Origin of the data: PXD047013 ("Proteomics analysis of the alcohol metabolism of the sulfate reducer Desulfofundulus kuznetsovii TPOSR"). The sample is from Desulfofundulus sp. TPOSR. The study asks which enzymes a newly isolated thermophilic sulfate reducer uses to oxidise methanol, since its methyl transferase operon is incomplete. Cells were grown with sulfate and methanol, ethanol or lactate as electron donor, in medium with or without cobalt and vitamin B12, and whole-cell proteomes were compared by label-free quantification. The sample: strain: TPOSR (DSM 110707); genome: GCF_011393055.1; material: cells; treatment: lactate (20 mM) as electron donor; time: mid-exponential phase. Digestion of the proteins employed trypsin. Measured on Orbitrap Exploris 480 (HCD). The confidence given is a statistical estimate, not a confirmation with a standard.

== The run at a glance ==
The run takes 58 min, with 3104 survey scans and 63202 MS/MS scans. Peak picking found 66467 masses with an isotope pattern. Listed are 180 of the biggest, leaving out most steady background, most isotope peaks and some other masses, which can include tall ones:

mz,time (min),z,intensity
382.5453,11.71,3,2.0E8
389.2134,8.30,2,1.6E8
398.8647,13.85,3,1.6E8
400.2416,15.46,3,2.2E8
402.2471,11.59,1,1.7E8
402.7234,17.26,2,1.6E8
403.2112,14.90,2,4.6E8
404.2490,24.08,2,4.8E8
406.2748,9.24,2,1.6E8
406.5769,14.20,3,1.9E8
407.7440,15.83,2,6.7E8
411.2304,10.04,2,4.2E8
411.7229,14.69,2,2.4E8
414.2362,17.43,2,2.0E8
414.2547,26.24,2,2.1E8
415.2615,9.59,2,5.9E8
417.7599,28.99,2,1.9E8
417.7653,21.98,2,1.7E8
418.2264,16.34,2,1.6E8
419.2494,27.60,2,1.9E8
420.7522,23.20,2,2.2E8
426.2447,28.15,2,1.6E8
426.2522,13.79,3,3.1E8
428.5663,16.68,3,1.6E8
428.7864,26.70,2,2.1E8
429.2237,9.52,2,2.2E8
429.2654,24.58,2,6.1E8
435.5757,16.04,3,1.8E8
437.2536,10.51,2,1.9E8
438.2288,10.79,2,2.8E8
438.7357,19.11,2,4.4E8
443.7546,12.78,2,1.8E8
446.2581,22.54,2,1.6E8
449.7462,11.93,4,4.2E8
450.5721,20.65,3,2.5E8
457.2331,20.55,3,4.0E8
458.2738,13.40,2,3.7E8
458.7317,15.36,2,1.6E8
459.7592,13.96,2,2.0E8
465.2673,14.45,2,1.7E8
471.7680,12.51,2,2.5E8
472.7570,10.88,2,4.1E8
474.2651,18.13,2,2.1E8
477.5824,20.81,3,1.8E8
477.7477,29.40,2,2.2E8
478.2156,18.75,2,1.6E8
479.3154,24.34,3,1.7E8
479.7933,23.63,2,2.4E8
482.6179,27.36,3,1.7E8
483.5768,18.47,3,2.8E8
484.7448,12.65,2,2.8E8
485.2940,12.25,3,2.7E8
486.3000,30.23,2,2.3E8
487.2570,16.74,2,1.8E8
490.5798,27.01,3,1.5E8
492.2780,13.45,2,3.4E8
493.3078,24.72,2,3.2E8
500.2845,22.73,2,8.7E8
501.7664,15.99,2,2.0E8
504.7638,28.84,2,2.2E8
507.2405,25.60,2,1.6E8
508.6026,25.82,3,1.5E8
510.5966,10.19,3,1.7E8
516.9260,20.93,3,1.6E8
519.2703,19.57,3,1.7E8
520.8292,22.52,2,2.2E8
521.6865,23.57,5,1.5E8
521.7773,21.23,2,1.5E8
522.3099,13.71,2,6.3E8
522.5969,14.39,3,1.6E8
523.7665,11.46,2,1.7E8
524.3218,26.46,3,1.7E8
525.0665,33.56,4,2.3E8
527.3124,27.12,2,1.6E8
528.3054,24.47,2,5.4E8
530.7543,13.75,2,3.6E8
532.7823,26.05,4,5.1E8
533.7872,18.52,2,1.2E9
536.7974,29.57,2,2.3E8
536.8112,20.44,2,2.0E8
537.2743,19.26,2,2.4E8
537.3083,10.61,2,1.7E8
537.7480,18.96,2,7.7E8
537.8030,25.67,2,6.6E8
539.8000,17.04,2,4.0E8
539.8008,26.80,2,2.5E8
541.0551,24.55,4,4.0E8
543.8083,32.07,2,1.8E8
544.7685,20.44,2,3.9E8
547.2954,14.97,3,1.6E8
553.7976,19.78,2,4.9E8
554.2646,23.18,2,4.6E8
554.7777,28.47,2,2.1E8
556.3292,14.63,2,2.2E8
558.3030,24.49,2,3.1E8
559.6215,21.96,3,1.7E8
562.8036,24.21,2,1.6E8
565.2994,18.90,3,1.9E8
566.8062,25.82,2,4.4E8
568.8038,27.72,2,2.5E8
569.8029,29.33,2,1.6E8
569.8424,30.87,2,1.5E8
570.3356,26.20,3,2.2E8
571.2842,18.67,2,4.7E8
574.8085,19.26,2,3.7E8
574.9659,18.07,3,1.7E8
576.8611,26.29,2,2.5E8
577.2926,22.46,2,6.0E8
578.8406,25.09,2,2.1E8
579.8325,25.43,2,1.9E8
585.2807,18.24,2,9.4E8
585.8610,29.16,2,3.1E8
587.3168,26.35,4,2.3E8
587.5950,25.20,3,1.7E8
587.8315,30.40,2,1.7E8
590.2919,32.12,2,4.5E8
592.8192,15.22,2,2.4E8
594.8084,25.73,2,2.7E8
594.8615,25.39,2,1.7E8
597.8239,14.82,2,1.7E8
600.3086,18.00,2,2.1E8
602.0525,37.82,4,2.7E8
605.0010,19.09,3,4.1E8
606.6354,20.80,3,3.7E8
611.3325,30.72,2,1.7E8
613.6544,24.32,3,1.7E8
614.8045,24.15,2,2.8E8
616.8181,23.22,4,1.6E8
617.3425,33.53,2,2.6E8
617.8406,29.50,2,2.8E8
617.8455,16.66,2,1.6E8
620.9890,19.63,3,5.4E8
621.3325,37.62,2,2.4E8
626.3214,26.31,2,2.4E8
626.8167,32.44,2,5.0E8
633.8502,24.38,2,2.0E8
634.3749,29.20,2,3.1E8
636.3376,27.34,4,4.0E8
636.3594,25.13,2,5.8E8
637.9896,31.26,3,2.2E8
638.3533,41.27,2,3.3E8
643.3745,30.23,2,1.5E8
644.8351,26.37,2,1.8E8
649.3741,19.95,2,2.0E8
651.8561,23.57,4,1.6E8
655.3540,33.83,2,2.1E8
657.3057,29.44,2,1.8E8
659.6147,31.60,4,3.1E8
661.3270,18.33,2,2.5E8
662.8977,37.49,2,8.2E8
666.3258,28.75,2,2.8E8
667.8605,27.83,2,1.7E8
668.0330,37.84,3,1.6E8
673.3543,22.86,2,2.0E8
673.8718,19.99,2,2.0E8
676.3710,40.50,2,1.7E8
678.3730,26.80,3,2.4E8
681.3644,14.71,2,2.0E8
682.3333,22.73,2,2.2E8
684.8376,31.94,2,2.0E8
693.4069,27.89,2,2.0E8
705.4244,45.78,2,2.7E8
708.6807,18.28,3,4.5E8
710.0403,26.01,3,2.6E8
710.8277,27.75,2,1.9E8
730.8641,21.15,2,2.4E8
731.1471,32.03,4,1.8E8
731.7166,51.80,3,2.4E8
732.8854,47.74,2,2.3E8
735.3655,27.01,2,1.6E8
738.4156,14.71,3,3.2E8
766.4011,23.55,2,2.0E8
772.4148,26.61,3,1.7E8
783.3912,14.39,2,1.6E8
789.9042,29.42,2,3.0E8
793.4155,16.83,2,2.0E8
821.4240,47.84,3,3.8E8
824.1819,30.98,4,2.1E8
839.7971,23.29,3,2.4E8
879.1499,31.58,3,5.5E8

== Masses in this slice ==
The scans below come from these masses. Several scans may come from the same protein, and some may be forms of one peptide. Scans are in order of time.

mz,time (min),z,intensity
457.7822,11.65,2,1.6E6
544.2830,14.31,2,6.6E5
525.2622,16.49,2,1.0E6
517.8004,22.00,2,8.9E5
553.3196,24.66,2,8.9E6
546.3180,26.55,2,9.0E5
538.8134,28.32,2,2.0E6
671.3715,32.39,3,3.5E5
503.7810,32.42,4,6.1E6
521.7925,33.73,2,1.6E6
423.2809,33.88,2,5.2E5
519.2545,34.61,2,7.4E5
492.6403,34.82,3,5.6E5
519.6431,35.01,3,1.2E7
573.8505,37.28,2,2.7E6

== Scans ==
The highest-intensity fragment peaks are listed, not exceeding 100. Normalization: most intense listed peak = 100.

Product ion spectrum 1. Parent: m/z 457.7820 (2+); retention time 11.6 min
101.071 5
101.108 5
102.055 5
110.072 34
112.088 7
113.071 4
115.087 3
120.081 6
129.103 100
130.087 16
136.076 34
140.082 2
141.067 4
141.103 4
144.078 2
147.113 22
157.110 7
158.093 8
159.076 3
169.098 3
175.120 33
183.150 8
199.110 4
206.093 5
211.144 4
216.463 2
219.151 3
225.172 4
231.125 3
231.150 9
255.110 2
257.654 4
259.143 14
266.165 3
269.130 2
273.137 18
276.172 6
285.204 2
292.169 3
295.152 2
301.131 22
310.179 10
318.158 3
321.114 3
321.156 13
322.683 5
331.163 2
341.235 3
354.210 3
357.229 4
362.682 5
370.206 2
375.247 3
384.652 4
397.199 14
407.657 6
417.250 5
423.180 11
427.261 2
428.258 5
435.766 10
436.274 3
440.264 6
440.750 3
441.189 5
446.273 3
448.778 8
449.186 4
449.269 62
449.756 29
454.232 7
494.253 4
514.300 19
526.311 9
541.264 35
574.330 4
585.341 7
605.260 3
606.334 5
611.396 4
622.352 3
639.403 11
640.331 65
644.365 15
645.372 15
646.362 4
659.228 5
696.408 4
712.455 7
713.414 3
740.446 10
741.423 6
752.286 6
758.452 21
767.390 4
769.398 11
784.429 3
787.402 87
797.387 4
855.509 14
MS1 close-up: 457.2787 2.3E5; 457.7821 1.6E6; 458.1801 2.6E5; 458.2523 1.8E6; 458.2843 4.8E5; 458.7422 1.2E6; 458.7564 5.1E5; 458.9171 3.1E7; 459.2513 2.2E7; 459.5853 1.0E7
Sequence: RLAQGLTR
Reliability: 0.99
Ions assigned: 175.120: y1 | 446.273: y4 | 574.330: y5 | 645.372: y6 | 758.452: y7 | 341.235: b3 | 526.311: b5 | 639.403: b6 | 740.446: b7 | 157.110: y1-18 | 158.093: y1-17 | 259.143: y2-17 | 428.258: y4-18 | 741.423: y7-17 | 448.778: precursor-18^2 | 449.269: precursor-17^2 | 101.071: Imm-Q | 112.088: Imm-R-17

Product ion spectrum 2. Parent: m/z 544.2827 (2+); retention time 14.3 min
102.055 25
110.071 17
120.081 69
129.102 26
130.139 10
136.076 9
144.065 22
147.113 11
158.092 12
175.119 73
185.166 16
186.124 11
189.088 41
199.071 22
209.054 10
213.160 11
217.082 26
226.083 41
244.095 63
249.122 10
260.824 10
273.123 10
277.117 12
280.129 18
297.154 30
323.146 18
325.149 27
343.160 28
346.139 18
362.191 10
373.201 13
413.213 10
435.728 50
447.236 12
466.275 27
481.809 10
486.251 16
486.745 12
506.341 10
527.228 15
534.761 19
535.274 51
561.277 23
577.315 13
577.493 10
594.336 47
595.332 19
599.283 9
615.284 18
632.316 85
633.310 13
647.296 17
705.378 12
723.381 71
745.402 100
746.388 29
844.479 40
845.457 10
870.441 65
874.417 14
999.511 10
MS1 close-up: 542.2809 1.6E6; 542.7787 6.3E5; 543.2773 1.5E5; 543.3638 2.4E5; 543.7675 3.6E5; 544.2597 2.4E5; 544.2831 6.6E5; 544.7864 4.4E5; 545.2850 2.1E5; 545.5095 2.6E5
Sequence: ENVLANHYK
Reliability: 0.99
Ions assigned: 147.113: y1 | 447.236: y3 | 561.277: y4 | 632.316: y5 | 745.402: y6 | 373.201: y6^2 | 844.479: y7 | 244.095: b2 | 343.160: b3 | 129.102: y1-18 | 615.284: y5-17 | 226.083: b2-18 | 325.149: b3-18 | 102.055: a1 | 535.274: precursor-18^2 | 323.146: internal ANH | 110.071: Imm-H | 136.076: Imm-Y

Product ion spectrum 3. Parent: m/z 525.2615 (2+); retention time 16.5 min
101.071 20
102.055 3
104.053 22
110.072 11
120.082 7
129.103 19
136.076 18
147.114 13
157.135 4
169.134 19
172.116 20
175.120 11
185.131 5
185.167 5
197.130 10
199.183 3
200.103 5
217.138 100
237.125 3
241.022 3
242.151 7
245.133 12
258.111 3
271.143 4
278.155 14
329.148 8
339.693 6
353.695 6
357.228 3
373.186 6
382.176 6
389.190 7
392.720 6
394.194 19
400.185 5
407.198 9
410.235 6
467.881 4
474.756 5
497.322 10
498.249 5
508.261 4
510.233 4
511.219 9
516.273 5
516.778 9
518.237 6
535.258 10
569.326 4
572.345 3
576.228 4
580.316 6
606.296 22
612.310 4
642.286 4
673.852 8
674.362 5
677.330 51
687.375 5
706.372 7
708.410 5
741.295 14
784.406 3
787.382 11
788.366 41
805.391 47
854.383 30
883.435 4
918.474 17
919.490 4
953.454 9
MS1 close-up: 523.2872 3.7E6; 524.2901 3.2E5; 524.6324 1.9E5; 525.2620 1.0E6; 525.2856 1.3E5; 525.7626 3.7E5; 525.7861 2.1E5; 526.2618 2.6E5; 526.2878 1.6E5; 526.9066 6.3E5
Sequence: MLQAAQEMK
Reliability: 0.99
Ions assigned: 147.114: y1 | 278.155: y2 | 407.198: y3 | 535.258: y4 | 606.296: y5 | 677.330: y6 | 805.391: y7 | 918.474: y8 | 245.133: b2 | 129.103: y1-18 | 389.190: y3-18 | 787.382: y7-18 | 788.366: y7-17 | 394.194: y7-18^2 | 217.138: a2 | 200.103: internal QA | 242.151: internal LQ | 258.111: internal QE | 271.143: internal QAA | 329.148: internal AQE | 400.185: internal AAQE | 101.071: Imm-Q | 102.055: Imm-E | 104.053: Imm-M

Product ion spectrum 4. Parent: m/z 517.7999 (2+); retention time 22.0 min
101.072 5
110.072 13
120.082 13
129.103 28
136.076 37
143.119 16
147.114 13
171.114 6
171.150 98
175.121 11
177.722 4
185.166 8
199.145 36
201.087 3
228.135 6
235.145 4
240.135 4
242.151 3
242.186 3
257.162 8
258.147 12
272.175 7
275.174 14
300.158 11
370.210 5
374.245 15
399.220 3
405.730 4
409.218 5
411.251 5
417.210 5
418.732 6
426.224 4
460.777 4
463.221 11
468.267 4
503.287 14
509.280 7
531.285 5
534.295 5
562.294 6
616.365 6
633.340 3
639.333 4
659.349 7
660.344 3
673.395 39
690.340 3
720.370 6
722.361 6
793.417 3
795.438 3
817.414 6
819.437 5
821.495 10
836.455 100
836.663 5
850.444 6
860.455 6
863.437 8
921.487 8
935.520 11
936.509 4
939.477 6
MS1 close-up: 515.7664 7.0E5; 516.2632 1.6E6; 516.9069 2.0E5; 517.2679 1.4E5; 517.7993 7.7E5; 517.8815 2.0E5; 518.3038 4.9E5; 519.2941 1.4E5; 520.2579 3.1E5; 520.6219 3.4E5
Sequence: VVYGIEVQK
Reliability: 0.99
Ions assigned: 147.114: y1 | 275.174: y2 | 374.245: y3 | 503.287: y4 | 616.365: y5 | 673.395: y6 | 836.455: y7 | 418.732: y7^2 | 935.520: y8 | 468.267: y8^2 | 199.145: b2 | 129.103: y1-18 | 257.162: y2-18 | 258.147: y2-17 | 819.437: y7-17 | 171.150: a2 | 509.280: precursor-17^2 | 143.119: internal GI-28 | 171.114: internal GI | 228.135: internal VQ | 300.158: internal GIE | 463.221: internal YGIE | 101.072: Imm-Q | 136.076: Imm-Y

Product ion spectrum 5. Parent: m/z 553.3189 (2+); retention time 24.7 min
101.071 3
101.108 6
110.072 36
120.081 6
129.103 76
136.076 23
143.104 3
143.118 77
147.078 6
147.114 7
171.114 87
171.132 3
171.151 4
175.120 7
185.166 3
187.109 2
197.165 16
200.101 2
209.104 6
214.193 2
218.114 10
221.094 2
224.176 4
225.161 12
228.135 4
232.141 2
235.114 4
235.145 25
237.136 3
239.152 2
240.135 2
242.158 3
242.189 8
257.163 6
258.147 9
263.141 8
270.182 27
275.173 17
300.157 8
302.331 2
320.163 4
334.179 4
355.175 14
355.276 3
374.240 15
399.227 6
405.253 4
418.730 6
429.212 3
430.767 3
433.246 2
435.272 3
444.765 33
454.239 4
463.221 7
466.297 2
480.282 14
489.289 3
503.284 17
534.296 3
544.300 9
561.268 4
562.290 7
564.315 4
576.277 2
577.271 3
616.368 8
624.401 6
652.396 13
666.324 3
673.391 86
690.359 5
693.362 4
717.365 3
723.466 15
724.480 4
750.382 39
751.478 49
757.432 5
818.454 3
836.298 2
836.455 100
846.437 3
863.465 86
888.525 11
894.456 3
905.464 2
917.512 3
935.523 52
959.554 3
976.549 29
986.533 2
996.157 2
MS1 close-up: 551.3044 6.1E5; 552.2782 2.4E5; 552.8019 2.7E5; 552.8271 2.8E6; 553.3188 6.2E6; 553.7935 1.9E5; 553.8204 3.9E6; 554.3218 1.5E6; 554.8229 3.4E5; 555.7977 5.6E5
Relative to scan 4, this peptide measures about 71.04 Da heavier. The peaks in common include that scan's y2, y3, y4, y5, y6, y7, y7^2 and y8. Moved by the same mass: that scan's b2 to 270.182 (b3 here).
Sequence: AVVYGIEVQK
Reliability: 0.99
Ions assigned: 147.114: y1 | 275.173: y2 | 374.240: y3 | 503.284: y4 | 616.368: y5 | 673.391: y6 | 836.455: y7 | 418.730: y7^2 | 935.523: y8 | 171.114: b2 | 270.182: b3 | 433.246: b4 | 129.103: y1-18 | 257.163: y2-18 | 258.147: y2-17 | 917.512: y8-18 | 143.118: a2 | 242.189: a3 | 405.253: a4 | 221.094: internal YG | 228.135: internal VQ | 235.145: internal VY-28 | 263.141: internal VY | 300.157: internal GIE | 320.163: internal VYG | 334.179: internal YGI | 399.227: internal GIEV | 463.221: internal YGIE | 101.071: Imm-Q | 101.108: Imm-K | 136.076: Imm-Y

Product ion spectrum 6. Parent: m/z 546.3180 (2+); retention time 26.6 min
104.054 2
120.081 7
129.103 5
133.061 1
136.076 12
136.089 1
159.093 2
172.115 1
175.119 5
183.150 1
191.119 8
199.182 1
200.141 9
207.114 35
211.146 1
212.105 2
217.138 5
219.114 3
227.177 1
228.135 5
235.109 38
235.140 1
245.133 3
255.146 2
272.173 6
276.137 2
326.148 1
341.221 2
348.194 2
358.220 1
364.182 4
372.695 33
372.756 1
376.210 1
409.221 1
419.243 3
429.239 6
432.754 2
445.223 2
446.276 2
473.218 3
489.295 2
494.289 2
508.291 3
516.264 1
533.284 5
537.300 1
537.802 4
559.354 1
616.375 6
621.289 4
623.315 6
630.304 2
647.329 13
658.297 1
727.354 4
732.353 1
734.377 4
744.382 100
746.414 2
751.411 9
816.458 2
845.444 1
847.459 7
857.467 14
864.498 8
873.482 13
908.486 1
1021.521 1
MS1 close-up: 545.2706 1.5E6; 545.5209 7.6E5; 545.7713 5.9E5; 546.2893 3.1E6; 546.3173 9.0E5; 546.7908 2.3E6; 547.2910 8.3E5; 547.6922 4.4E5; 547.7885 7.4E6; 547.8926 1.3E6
Sequence: NLLKDVSFR
Reliability: 0.95
Ions assigned: 175.119: y1 | 409.221: y3 | 508.291: y4 | 623.315: y5 | 751.411: y6 | 376.210: y6^2 | 864.498: y7 | 432.754: y7^2 | 489.295: y8^2 | 228.135: b2 | 341.221: b3 | 200.141: a2 | 537.802: precursor-17^2 | 120.081: Imm-F

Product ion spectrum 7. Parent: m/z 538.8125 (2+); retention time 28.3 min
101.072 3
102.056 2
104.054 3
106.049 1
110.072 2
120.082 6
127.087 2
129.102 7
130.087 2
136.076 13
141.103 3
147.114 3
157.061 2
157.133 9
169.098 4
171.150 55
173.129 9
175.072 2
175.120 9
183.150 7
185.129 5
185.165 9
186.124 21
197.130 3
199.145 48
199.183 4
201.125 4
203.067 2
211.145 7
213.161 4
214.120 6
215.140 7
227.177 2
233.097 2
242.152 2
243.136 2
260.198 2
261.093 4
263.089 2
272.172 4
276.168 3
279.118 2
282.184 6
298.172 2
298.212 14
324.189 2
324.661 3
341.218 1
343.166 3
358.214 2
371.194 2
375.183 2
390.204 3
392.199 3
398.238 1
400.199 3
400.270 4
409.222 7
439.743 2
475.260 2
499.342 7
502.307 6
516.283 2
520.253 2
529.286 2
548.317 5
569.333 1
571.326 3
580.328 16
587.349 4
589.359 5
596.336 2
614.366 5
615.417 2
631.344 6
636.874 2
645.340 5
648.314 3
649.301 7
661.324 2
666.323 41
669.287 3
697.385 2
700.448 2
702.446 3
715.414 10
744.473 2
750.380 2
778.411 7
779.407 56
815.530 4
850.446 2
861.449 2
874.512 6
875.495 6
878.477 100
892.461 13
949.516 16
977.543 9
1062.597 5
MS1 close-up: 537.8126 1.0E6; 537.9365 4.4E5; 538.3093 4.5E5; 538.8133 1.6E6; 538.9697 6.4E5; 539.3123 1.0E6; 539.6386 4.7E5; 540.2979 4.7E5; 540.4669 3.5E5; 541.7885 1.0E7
Sequence: VVVLQEFSR
Reliability: 0.99
Ions assigned: 175.120: y1 | 409.222: y3 | 666.323: y5 | 779.407: y6 | 390.204: y6^2 | 878.477: y7 | 439.743: y7^2 | 977.543: y8 | 199.145: b2 | 298.212: b3 | 392.199: y3-17 | 520.253: y4-18 | 648.314: y5-18 | 649.301: y5-17 | 324.661: y5-18^2 | 861.449: y7-17 | 171.150: a2 | 185.165: internal VL-28 | 213.161: internal VL | 242.152: internal LQ | 341.218: internal VLQ | 371.194: internal LQE | 101.072: Imm-Q | 102.056: Imm-E | 120.082: Imm-F

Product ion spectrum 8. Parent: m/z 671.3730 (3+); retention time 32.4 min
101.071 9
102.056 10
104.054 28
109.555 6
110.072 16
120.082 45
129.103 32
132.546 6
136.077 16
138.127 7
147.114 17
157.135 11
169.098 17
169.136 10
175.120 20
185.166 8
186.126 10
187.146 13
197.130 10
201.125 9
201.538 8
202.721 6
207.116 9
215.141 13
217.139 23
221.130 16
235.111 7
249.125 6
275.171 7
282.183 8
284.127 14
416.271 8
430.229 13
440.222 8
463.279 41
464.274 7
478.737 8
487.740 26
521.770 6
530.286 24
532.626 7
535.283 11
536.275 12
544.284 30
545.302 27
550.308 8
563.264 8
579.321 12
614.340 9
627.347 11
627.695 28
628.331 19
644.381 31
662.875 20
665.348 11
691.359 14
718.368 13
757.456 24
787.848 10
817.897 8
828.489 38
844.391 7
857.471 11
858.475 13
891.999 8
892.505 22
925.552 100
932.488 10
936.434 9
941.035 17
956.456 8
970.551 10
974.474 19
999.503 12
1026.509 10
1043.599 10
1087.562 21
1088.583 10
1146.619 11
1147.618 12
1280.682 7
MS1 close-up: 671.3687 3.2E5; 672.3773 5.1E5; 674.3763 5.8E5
Sequence: GYRGEKPADLPALVEAIGR
Reliability: 0.99
Ions assigned: 175.120: y1 | 416.271: y4 | 545.302: y5 | 644.381: y6 | 757.456: y7 | 828.489: y8 | 925.552: y9 | 463.279: y9^2 | 563.264: b5 | 691.359: b6 | 430.229: b8^2 | 974.474: b9 | 487.740: b9^2 | 1087.562: b10 | 544.284: b10^2 | 628.331: b12^2 | 627.347: y6-17 | 956.456: b9-18 | 478.737: b9-18^2 | 535.283: b10-18^2 | 282.183: internal LPA | 284.127: internal PAD | 102.056: Imm-E | 136.077: Imm-Y

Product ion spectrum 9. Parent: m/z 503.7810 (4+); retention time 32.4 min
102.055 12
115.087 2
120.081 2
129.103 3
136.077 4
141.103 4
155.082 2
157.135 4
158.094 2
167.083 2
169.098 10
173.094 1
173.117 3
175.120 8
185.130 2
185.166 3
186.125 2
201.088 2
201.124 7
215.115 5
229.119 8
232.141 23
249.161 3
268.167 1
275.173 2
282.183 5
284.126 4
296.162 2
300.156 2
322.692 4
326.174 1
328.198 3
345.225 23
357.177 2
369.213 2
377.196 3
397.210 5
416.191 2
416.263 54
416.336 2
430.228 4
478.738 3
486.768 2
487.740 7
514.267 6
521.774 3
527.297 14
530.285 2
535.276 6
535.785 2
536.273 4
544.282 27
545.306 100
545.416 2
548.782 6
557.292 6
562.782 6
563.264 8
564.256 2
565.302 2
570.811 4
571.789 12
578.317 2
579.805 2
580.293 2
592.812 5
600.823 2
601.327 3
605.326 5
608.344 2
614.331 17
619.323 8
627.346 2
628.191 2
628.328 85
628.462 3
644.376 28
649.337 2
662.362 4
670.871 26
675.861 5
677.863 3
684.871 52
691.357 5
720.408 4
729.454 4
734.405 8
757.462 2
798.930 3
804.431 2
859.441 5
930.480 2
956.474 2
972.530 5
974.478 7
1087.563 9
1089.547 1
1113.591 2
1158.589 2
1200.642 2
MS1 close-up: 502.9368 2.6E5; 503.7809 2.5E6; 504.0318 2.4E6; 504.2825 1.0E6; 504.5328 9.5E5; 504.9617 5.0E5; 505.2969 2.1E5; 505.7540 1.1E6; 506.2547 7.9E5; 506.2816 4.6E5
Same neutral mass as scan 8, in a different charge state and at about the same time. Recurring here: that scan's b10, b10^2, b12^2, y1, y4, y5, y6 and y7.
Sequence: GYRGEKPADLPALVEAIGR
Reliability: 0.99
Ions assigned: 175.120: y1 | 232.141: y2 | 345.225: y3 | 173.117: y3^2 | 416.263: y4 | 545.306: y5 | 644.376: y6 | 322.692: y6^2 | 757.462: y7 | 377.196: b3 | 563.264: b5 | 691.357: b6 | 859.441: b8 | 430.228: b8^2 | 974.478: b9 | 487.740: b9^2 | 1087.563: b10 | 544.282: b10^2 | 592.812: b11^2 | 628.328: b12^2 | 684.871: b13^2 | 734.405: b14^2 | 798.930: b15^2 | 158.094: y1-17 | 215.115: y2-17 | 328.198: y3-17 | 527.297: y5-18 | 627.346: y6-17 | 956.474: b9-18 | 478.738: b9-18^2 | 535.276: b10-18^2 | 619.323: b12-18^2 | 675.861: b13-18^2 | 141.103: internal PA-28 | 157.135: internal AL-28 | 169.098: internal PA | 173.094: internal EA-28 | 185.130: internal AL | 201.088: internal EA | 201.124: internal DL-28 | 229.119: internal DL | 282.183: internal LPA | 284.126: internal PAD | 300.156: internal ADL | 326.174: internal DLP | 397.210: internal PADL | 565.302: internal PADLPA | 102.055: Imm-E | 136.077: Imm-Y

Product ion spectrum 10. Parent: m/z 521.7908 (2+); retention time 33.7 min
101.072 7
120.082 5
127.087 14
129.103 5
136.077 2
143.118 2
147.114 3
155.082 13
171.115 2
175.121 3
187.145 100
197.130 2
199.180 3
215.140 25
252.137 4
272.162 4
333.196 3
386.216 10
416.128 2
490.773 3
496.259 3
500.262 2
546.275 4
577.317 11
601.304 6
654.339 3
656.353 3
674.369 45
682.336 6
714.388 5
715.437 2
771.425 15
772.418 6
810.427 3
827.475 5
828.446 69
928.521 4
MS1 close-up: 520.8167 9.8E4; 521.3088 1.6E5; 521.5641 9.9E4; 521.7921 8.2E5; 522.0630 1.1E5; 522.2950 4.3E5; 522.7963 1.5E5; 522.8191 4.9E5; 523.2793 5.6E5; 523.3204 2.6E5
Sequence: TLGPPPFWK
Reliability: 0.99
Ions assigned: 147.114: y1 | 333.196: y2 | 577.317: y4 | 674.369: y5 | 771.425: y6 | 386.216: y6^2 | 828.446: y7 | 215.140: b2 | 272.162: b3 | 129.103: y1-18 | 197.130: b2-18 | 187.145: a2 | 127.087: internal GP-28 | 143.118: internal LG-28 | 155.082: internal GP | 171.115: internal LG | 252.137: internal GPP | 120.082: Imm-F

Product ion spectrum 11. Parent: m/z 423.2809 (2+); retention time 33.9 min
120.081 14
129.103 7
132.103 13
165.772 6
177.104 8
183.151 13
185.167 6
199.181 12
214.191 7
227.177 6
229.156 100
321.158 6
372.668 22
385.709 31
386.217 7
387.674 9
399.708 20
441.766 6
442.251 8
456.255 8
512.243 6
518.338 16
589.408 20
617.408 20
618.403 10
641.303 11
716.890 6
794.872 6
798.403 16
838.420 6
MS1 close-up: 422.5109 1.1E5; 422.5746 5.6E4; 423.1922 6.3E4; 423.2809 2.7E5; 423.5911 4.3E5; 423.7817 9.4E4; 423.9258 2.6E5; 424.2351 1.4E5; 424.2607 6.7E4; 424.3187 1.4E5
Sequence: KIYLVPL
Reliability: 0.45
Alternative assignments: KLYLVPL, probability 0.45
Mass alone cannot separate the I and L versions.
Ions assigned for the first candidate: 132.103: y1 | 229.156: y2 | 518.338: b4 | 617.408: b5 | 214.191: a2 | 589.408: a5

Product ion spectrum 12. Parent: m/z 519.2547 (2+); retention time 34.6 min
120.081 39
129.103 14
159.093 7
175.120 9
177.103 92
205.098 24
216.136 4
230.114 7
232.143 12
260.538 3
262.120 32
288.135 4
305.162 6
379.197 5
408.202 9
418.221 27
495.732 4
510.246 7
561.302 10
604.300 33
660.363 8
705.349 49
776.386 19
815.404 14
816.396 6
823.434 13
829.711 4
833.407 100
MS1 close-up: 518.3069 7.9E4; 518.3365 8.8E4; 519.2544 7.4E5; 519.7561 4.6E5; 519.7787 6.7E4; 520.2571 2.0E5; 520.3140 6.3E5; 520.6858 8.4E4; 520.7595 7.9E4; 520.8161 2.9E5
Sequence: GFGATWWGR
Reliability: 0.99
Ions assigned: 175.120: y1 | 232.143: y2 | 418.221: y3 | 604.300: y4 | 705.349: y5 | 776.386: y6 | 833.407: y7 | 205.098: b2 | 262.120: b3 | 815.404: y7-18 | 408.202: y7-18^2 | 177.103: a2 | 510.246: precursor-18^2 | 230.114: internal GAT | 288.135: internal TW | 120.081: Imm-F | 159.093: Imm-W

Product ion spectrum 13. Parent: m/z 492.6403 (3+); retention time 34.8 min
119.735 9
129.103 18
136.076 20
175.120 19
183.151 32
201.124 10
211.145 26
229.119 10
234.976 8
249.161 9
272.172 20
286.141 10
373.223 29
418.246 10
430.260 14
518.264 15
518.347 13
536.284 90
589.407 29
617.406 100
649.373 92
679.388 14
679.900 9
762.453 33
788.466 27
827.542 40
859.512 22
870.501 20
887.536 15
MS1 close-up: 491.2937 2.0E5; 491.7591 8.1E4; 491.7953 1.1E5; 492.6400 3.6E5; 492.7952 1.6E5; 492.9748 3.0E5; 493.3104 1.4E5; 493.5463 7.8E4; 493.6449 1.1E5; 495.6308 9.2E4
Sequence: KIYLVPLIYTPR
Reliability: 0.99
Ions assigned: 175.120: y1 | 272.172: y2 | 373.223: y3 | 536.284: y4 | 649.373: y5 | 762.453: y6 | 859.512: y7 | 430.260: y7^2 | 518.347: b4 | 617.406: b5 | 827.542: b7 | 589.407: a5 | 183.151: internal PL-28 | 211.145: internal PL | 136.076: Imm-Y

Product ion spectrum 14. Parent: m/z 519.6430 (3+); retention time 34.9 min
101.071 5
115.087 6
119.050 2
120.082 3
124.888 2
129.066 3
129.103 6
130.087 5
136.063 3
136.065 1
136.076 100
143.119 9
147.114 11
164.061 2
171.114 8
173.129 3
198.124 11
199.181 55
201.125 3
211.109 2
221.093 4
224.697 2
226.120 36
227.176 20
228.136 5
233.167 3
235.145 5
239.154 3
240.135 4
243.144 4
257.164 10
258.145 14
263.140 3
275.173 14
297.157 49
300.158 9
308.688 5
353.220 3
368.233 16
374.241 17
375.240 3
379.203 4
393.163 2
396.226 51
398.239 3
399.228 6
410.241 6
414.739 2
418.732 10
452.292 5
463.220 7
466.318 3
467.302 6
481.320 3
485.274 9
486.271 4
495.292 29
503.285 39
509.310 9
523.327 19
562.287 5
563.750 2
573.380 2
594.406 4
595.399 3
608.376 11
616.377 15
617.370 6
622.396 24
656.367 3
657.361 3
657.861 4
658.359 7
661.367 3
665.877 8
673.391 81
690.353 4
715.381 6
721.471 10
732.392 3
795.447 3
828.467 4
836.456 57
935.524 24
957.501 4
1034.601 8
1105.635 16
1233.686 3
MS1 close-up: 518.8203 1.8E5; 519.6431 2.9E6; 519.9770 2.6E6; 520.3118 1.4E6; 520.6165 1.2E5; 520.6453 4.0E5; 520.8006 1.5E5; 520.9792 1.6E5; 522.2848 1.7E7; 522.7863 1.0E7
Compared with scan 5, this peptide measures about 451.28 Da heavier. The peaks in common include scan 5's y2, y3, y4, y5, y6, y7, y7^2 and y8. Shifted by that mass: scan 5's b2 to 622.396 (b6 here), b3 to 721.471 (b7 here).
Sequence: LLPQAVVYGIEVQK
Reliability: 0.99
Ions assigned: 147.114: y1 | 275.173: y2 | 374.241: y3 | 503.285: y4 | 616.377: y5 | 308.688: y5^2 | 673.391: y6 | 836.456: y7 | 418.732: y7^2 | 935.524: y8 | 1034.601: y9 | 1105.635: y10 | 1233.686: y11 | 665.877: y12^2 | 227.176: b2 | 452.292: b4 | 523.327: b5 | 622.396: b6 | 721.471: b7 | 129.103: y1-18 | 130.087: y1-17 | 257.164: y2-18 | 258.145: y2-17 | 485.274: y4-18 | 243.144: y4-18^2 | 656.367: y6-17 | 657.361: y12-17^2 | 199.181: a2 | 143.119: internal AV-28 | 171.114: internal AV | 198.124: internal PQ-28 | 221.093: internal YG | 226.120: internal PQ | 228.136: internal VQ | 235.145: internal VY-28 | 263.140: internal VY | 297.157: internal PQA | 300.158: internal GIE | 396.226: internal PQAV | 399.228: internal GIEV | 410.241: internal LPQA | 463.220: internal YGIE | 495.292: internal PQAVV | 658.359: internal PQAVVY | 101.071: Imm-Q | 136.076: Imm-Y | 657.861: y12-17^2 iso1

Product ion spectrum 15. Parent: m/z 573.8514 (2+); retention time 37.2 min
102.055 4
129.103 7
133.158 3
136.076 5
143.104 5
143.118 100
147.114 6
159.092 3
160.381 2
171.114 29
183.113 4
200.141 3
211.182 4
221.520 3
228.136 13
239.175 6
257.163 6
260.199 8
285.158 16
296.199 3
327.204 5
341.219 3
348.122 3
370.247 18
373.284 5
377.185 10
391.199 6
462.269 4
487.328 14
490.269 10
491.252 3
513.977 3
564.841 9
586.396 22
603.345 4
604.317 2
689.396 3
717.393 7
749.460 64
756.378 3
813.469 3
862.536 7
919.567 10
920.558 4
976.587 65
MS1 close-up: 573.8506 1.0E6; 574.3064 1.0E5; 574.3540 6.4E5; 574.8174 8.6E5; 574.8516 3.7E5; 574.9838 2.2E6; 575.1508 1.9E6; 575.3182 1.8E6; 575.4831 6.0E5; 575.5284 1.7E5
Sequence: GLGGIYVNLLK
Reliability: 0.99
Ions assigned: 147.114: y1 | 260.199: y2 | 373.284: y3 | 487.328: y4 | 586.396: y5 | 749.460: y6 | 919.567: y8 | 976.587: y9 | 171.114: b2 | 228.136: b3 | 285.158: b4 | 129.103: y1-18 | 143.118: a2 | 200.141: a3 | 257.163: a4 | 564.841: precursor-18^2 | 327.204: internal VNL | 341.219: internal NLL | 377.185: internal YVN | 391.199: internal GGIY | 490.269: internal IYVN | 136.076: Imm-Y

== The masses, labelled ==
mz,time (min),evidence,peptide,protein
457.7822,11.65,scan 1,RLAQGLTR,Acetyltransferase (A0A1M6ELP2)
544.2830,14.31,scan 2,ENVLANHYK,Transcriptional regulator of acetoin/glycerol metabolism (A0A1M6E879)
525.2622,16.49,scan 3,MLQAAQEMK,Transcriptional regulator of acetoin/glycerol metabolism (A0A1M6E879)
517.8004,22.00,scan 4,VVYGIEVQK,Acetyltransferase (A0A1M6ELP2)
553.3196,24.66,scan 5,AVVYGIEVQK,Acetyltransferase (A0A1M6ELP2)
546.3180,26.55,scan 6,NLLKDVSFR,Acetyltransferase (A0A1M6ELP2)
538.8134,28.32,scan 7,VVVLQEFSR,Transcriptional regulator of acetoin/glycerol metabolism (A0A1M6E879)
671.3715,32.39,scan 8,GYRGEKPADLPALVEAIGR,Acetyltransferase (A0A1M6ELP2)
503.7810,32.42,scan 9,GYRGEKPADLPALVEAIGR,Acetyltransferase (A0A1M6ELP2)
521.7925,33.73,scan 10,TLGPPPFWK,"Uncharacterized conserved protein, contains Zn finger domain (A0A1M6IPR3)"
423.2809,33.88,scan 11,KIYLVPL (I or L uncertain),Uncharacterized protein (A0A1M6LX63)
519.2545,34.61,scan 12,GFGATWWGR,"Uncharacterized conserved protein, contains Zn finger domain (A0A1M6IPR3)"
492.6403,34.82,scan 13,KIYLVPLIYTPR,Uncharacterized protein (A0A1M6LX63)
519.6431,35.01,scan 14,LLPQAVVYGIEVQK,Acetyltransferase (A0A1M6ELP2)
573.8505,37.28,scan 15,GLGGIYVNLLK,Acetyltransferase (A0A1M6ELP2)

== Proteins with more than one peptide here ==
- Scans 1, 4, 5, 6, 8, 9, 14 and 15: 7 peptides of Acetyltransferase (SAMN02745219_01243, A0A1M6ELP2, Desulfofundulus thermosubterraneus). These scans cover residues 539-552, 577-599 and 617-635 of its 671 residues.
- Scans 2, 3 and 7: 3 peptides of Transcriptional regulator of acetoin/glycerol metabolism (SAMN02745219_01140, A0A1M6E879, Desulfofundulus thermosubterraneus). These scans cover residues 1-9, 211-219 and 319-327 of its 660 residues.
- Scans 10 and 12: 2 peptides of Uncharacterized conserved protein, contains Zn finger domain (SAMN02745219_02391, A0A1M6IPR3, Desulfofundulus thermosubterraneus). These scans cover residues 6-14 and 232-240 of its 273 residues.
- Scans 11 and 13: 2 peptides of Uncharacterized protein (SAMN02745219_03264, A0A1M6LX63, Desulfofundulus thermosubterraneus). These scans cover residues 21-32 of its 204 residues.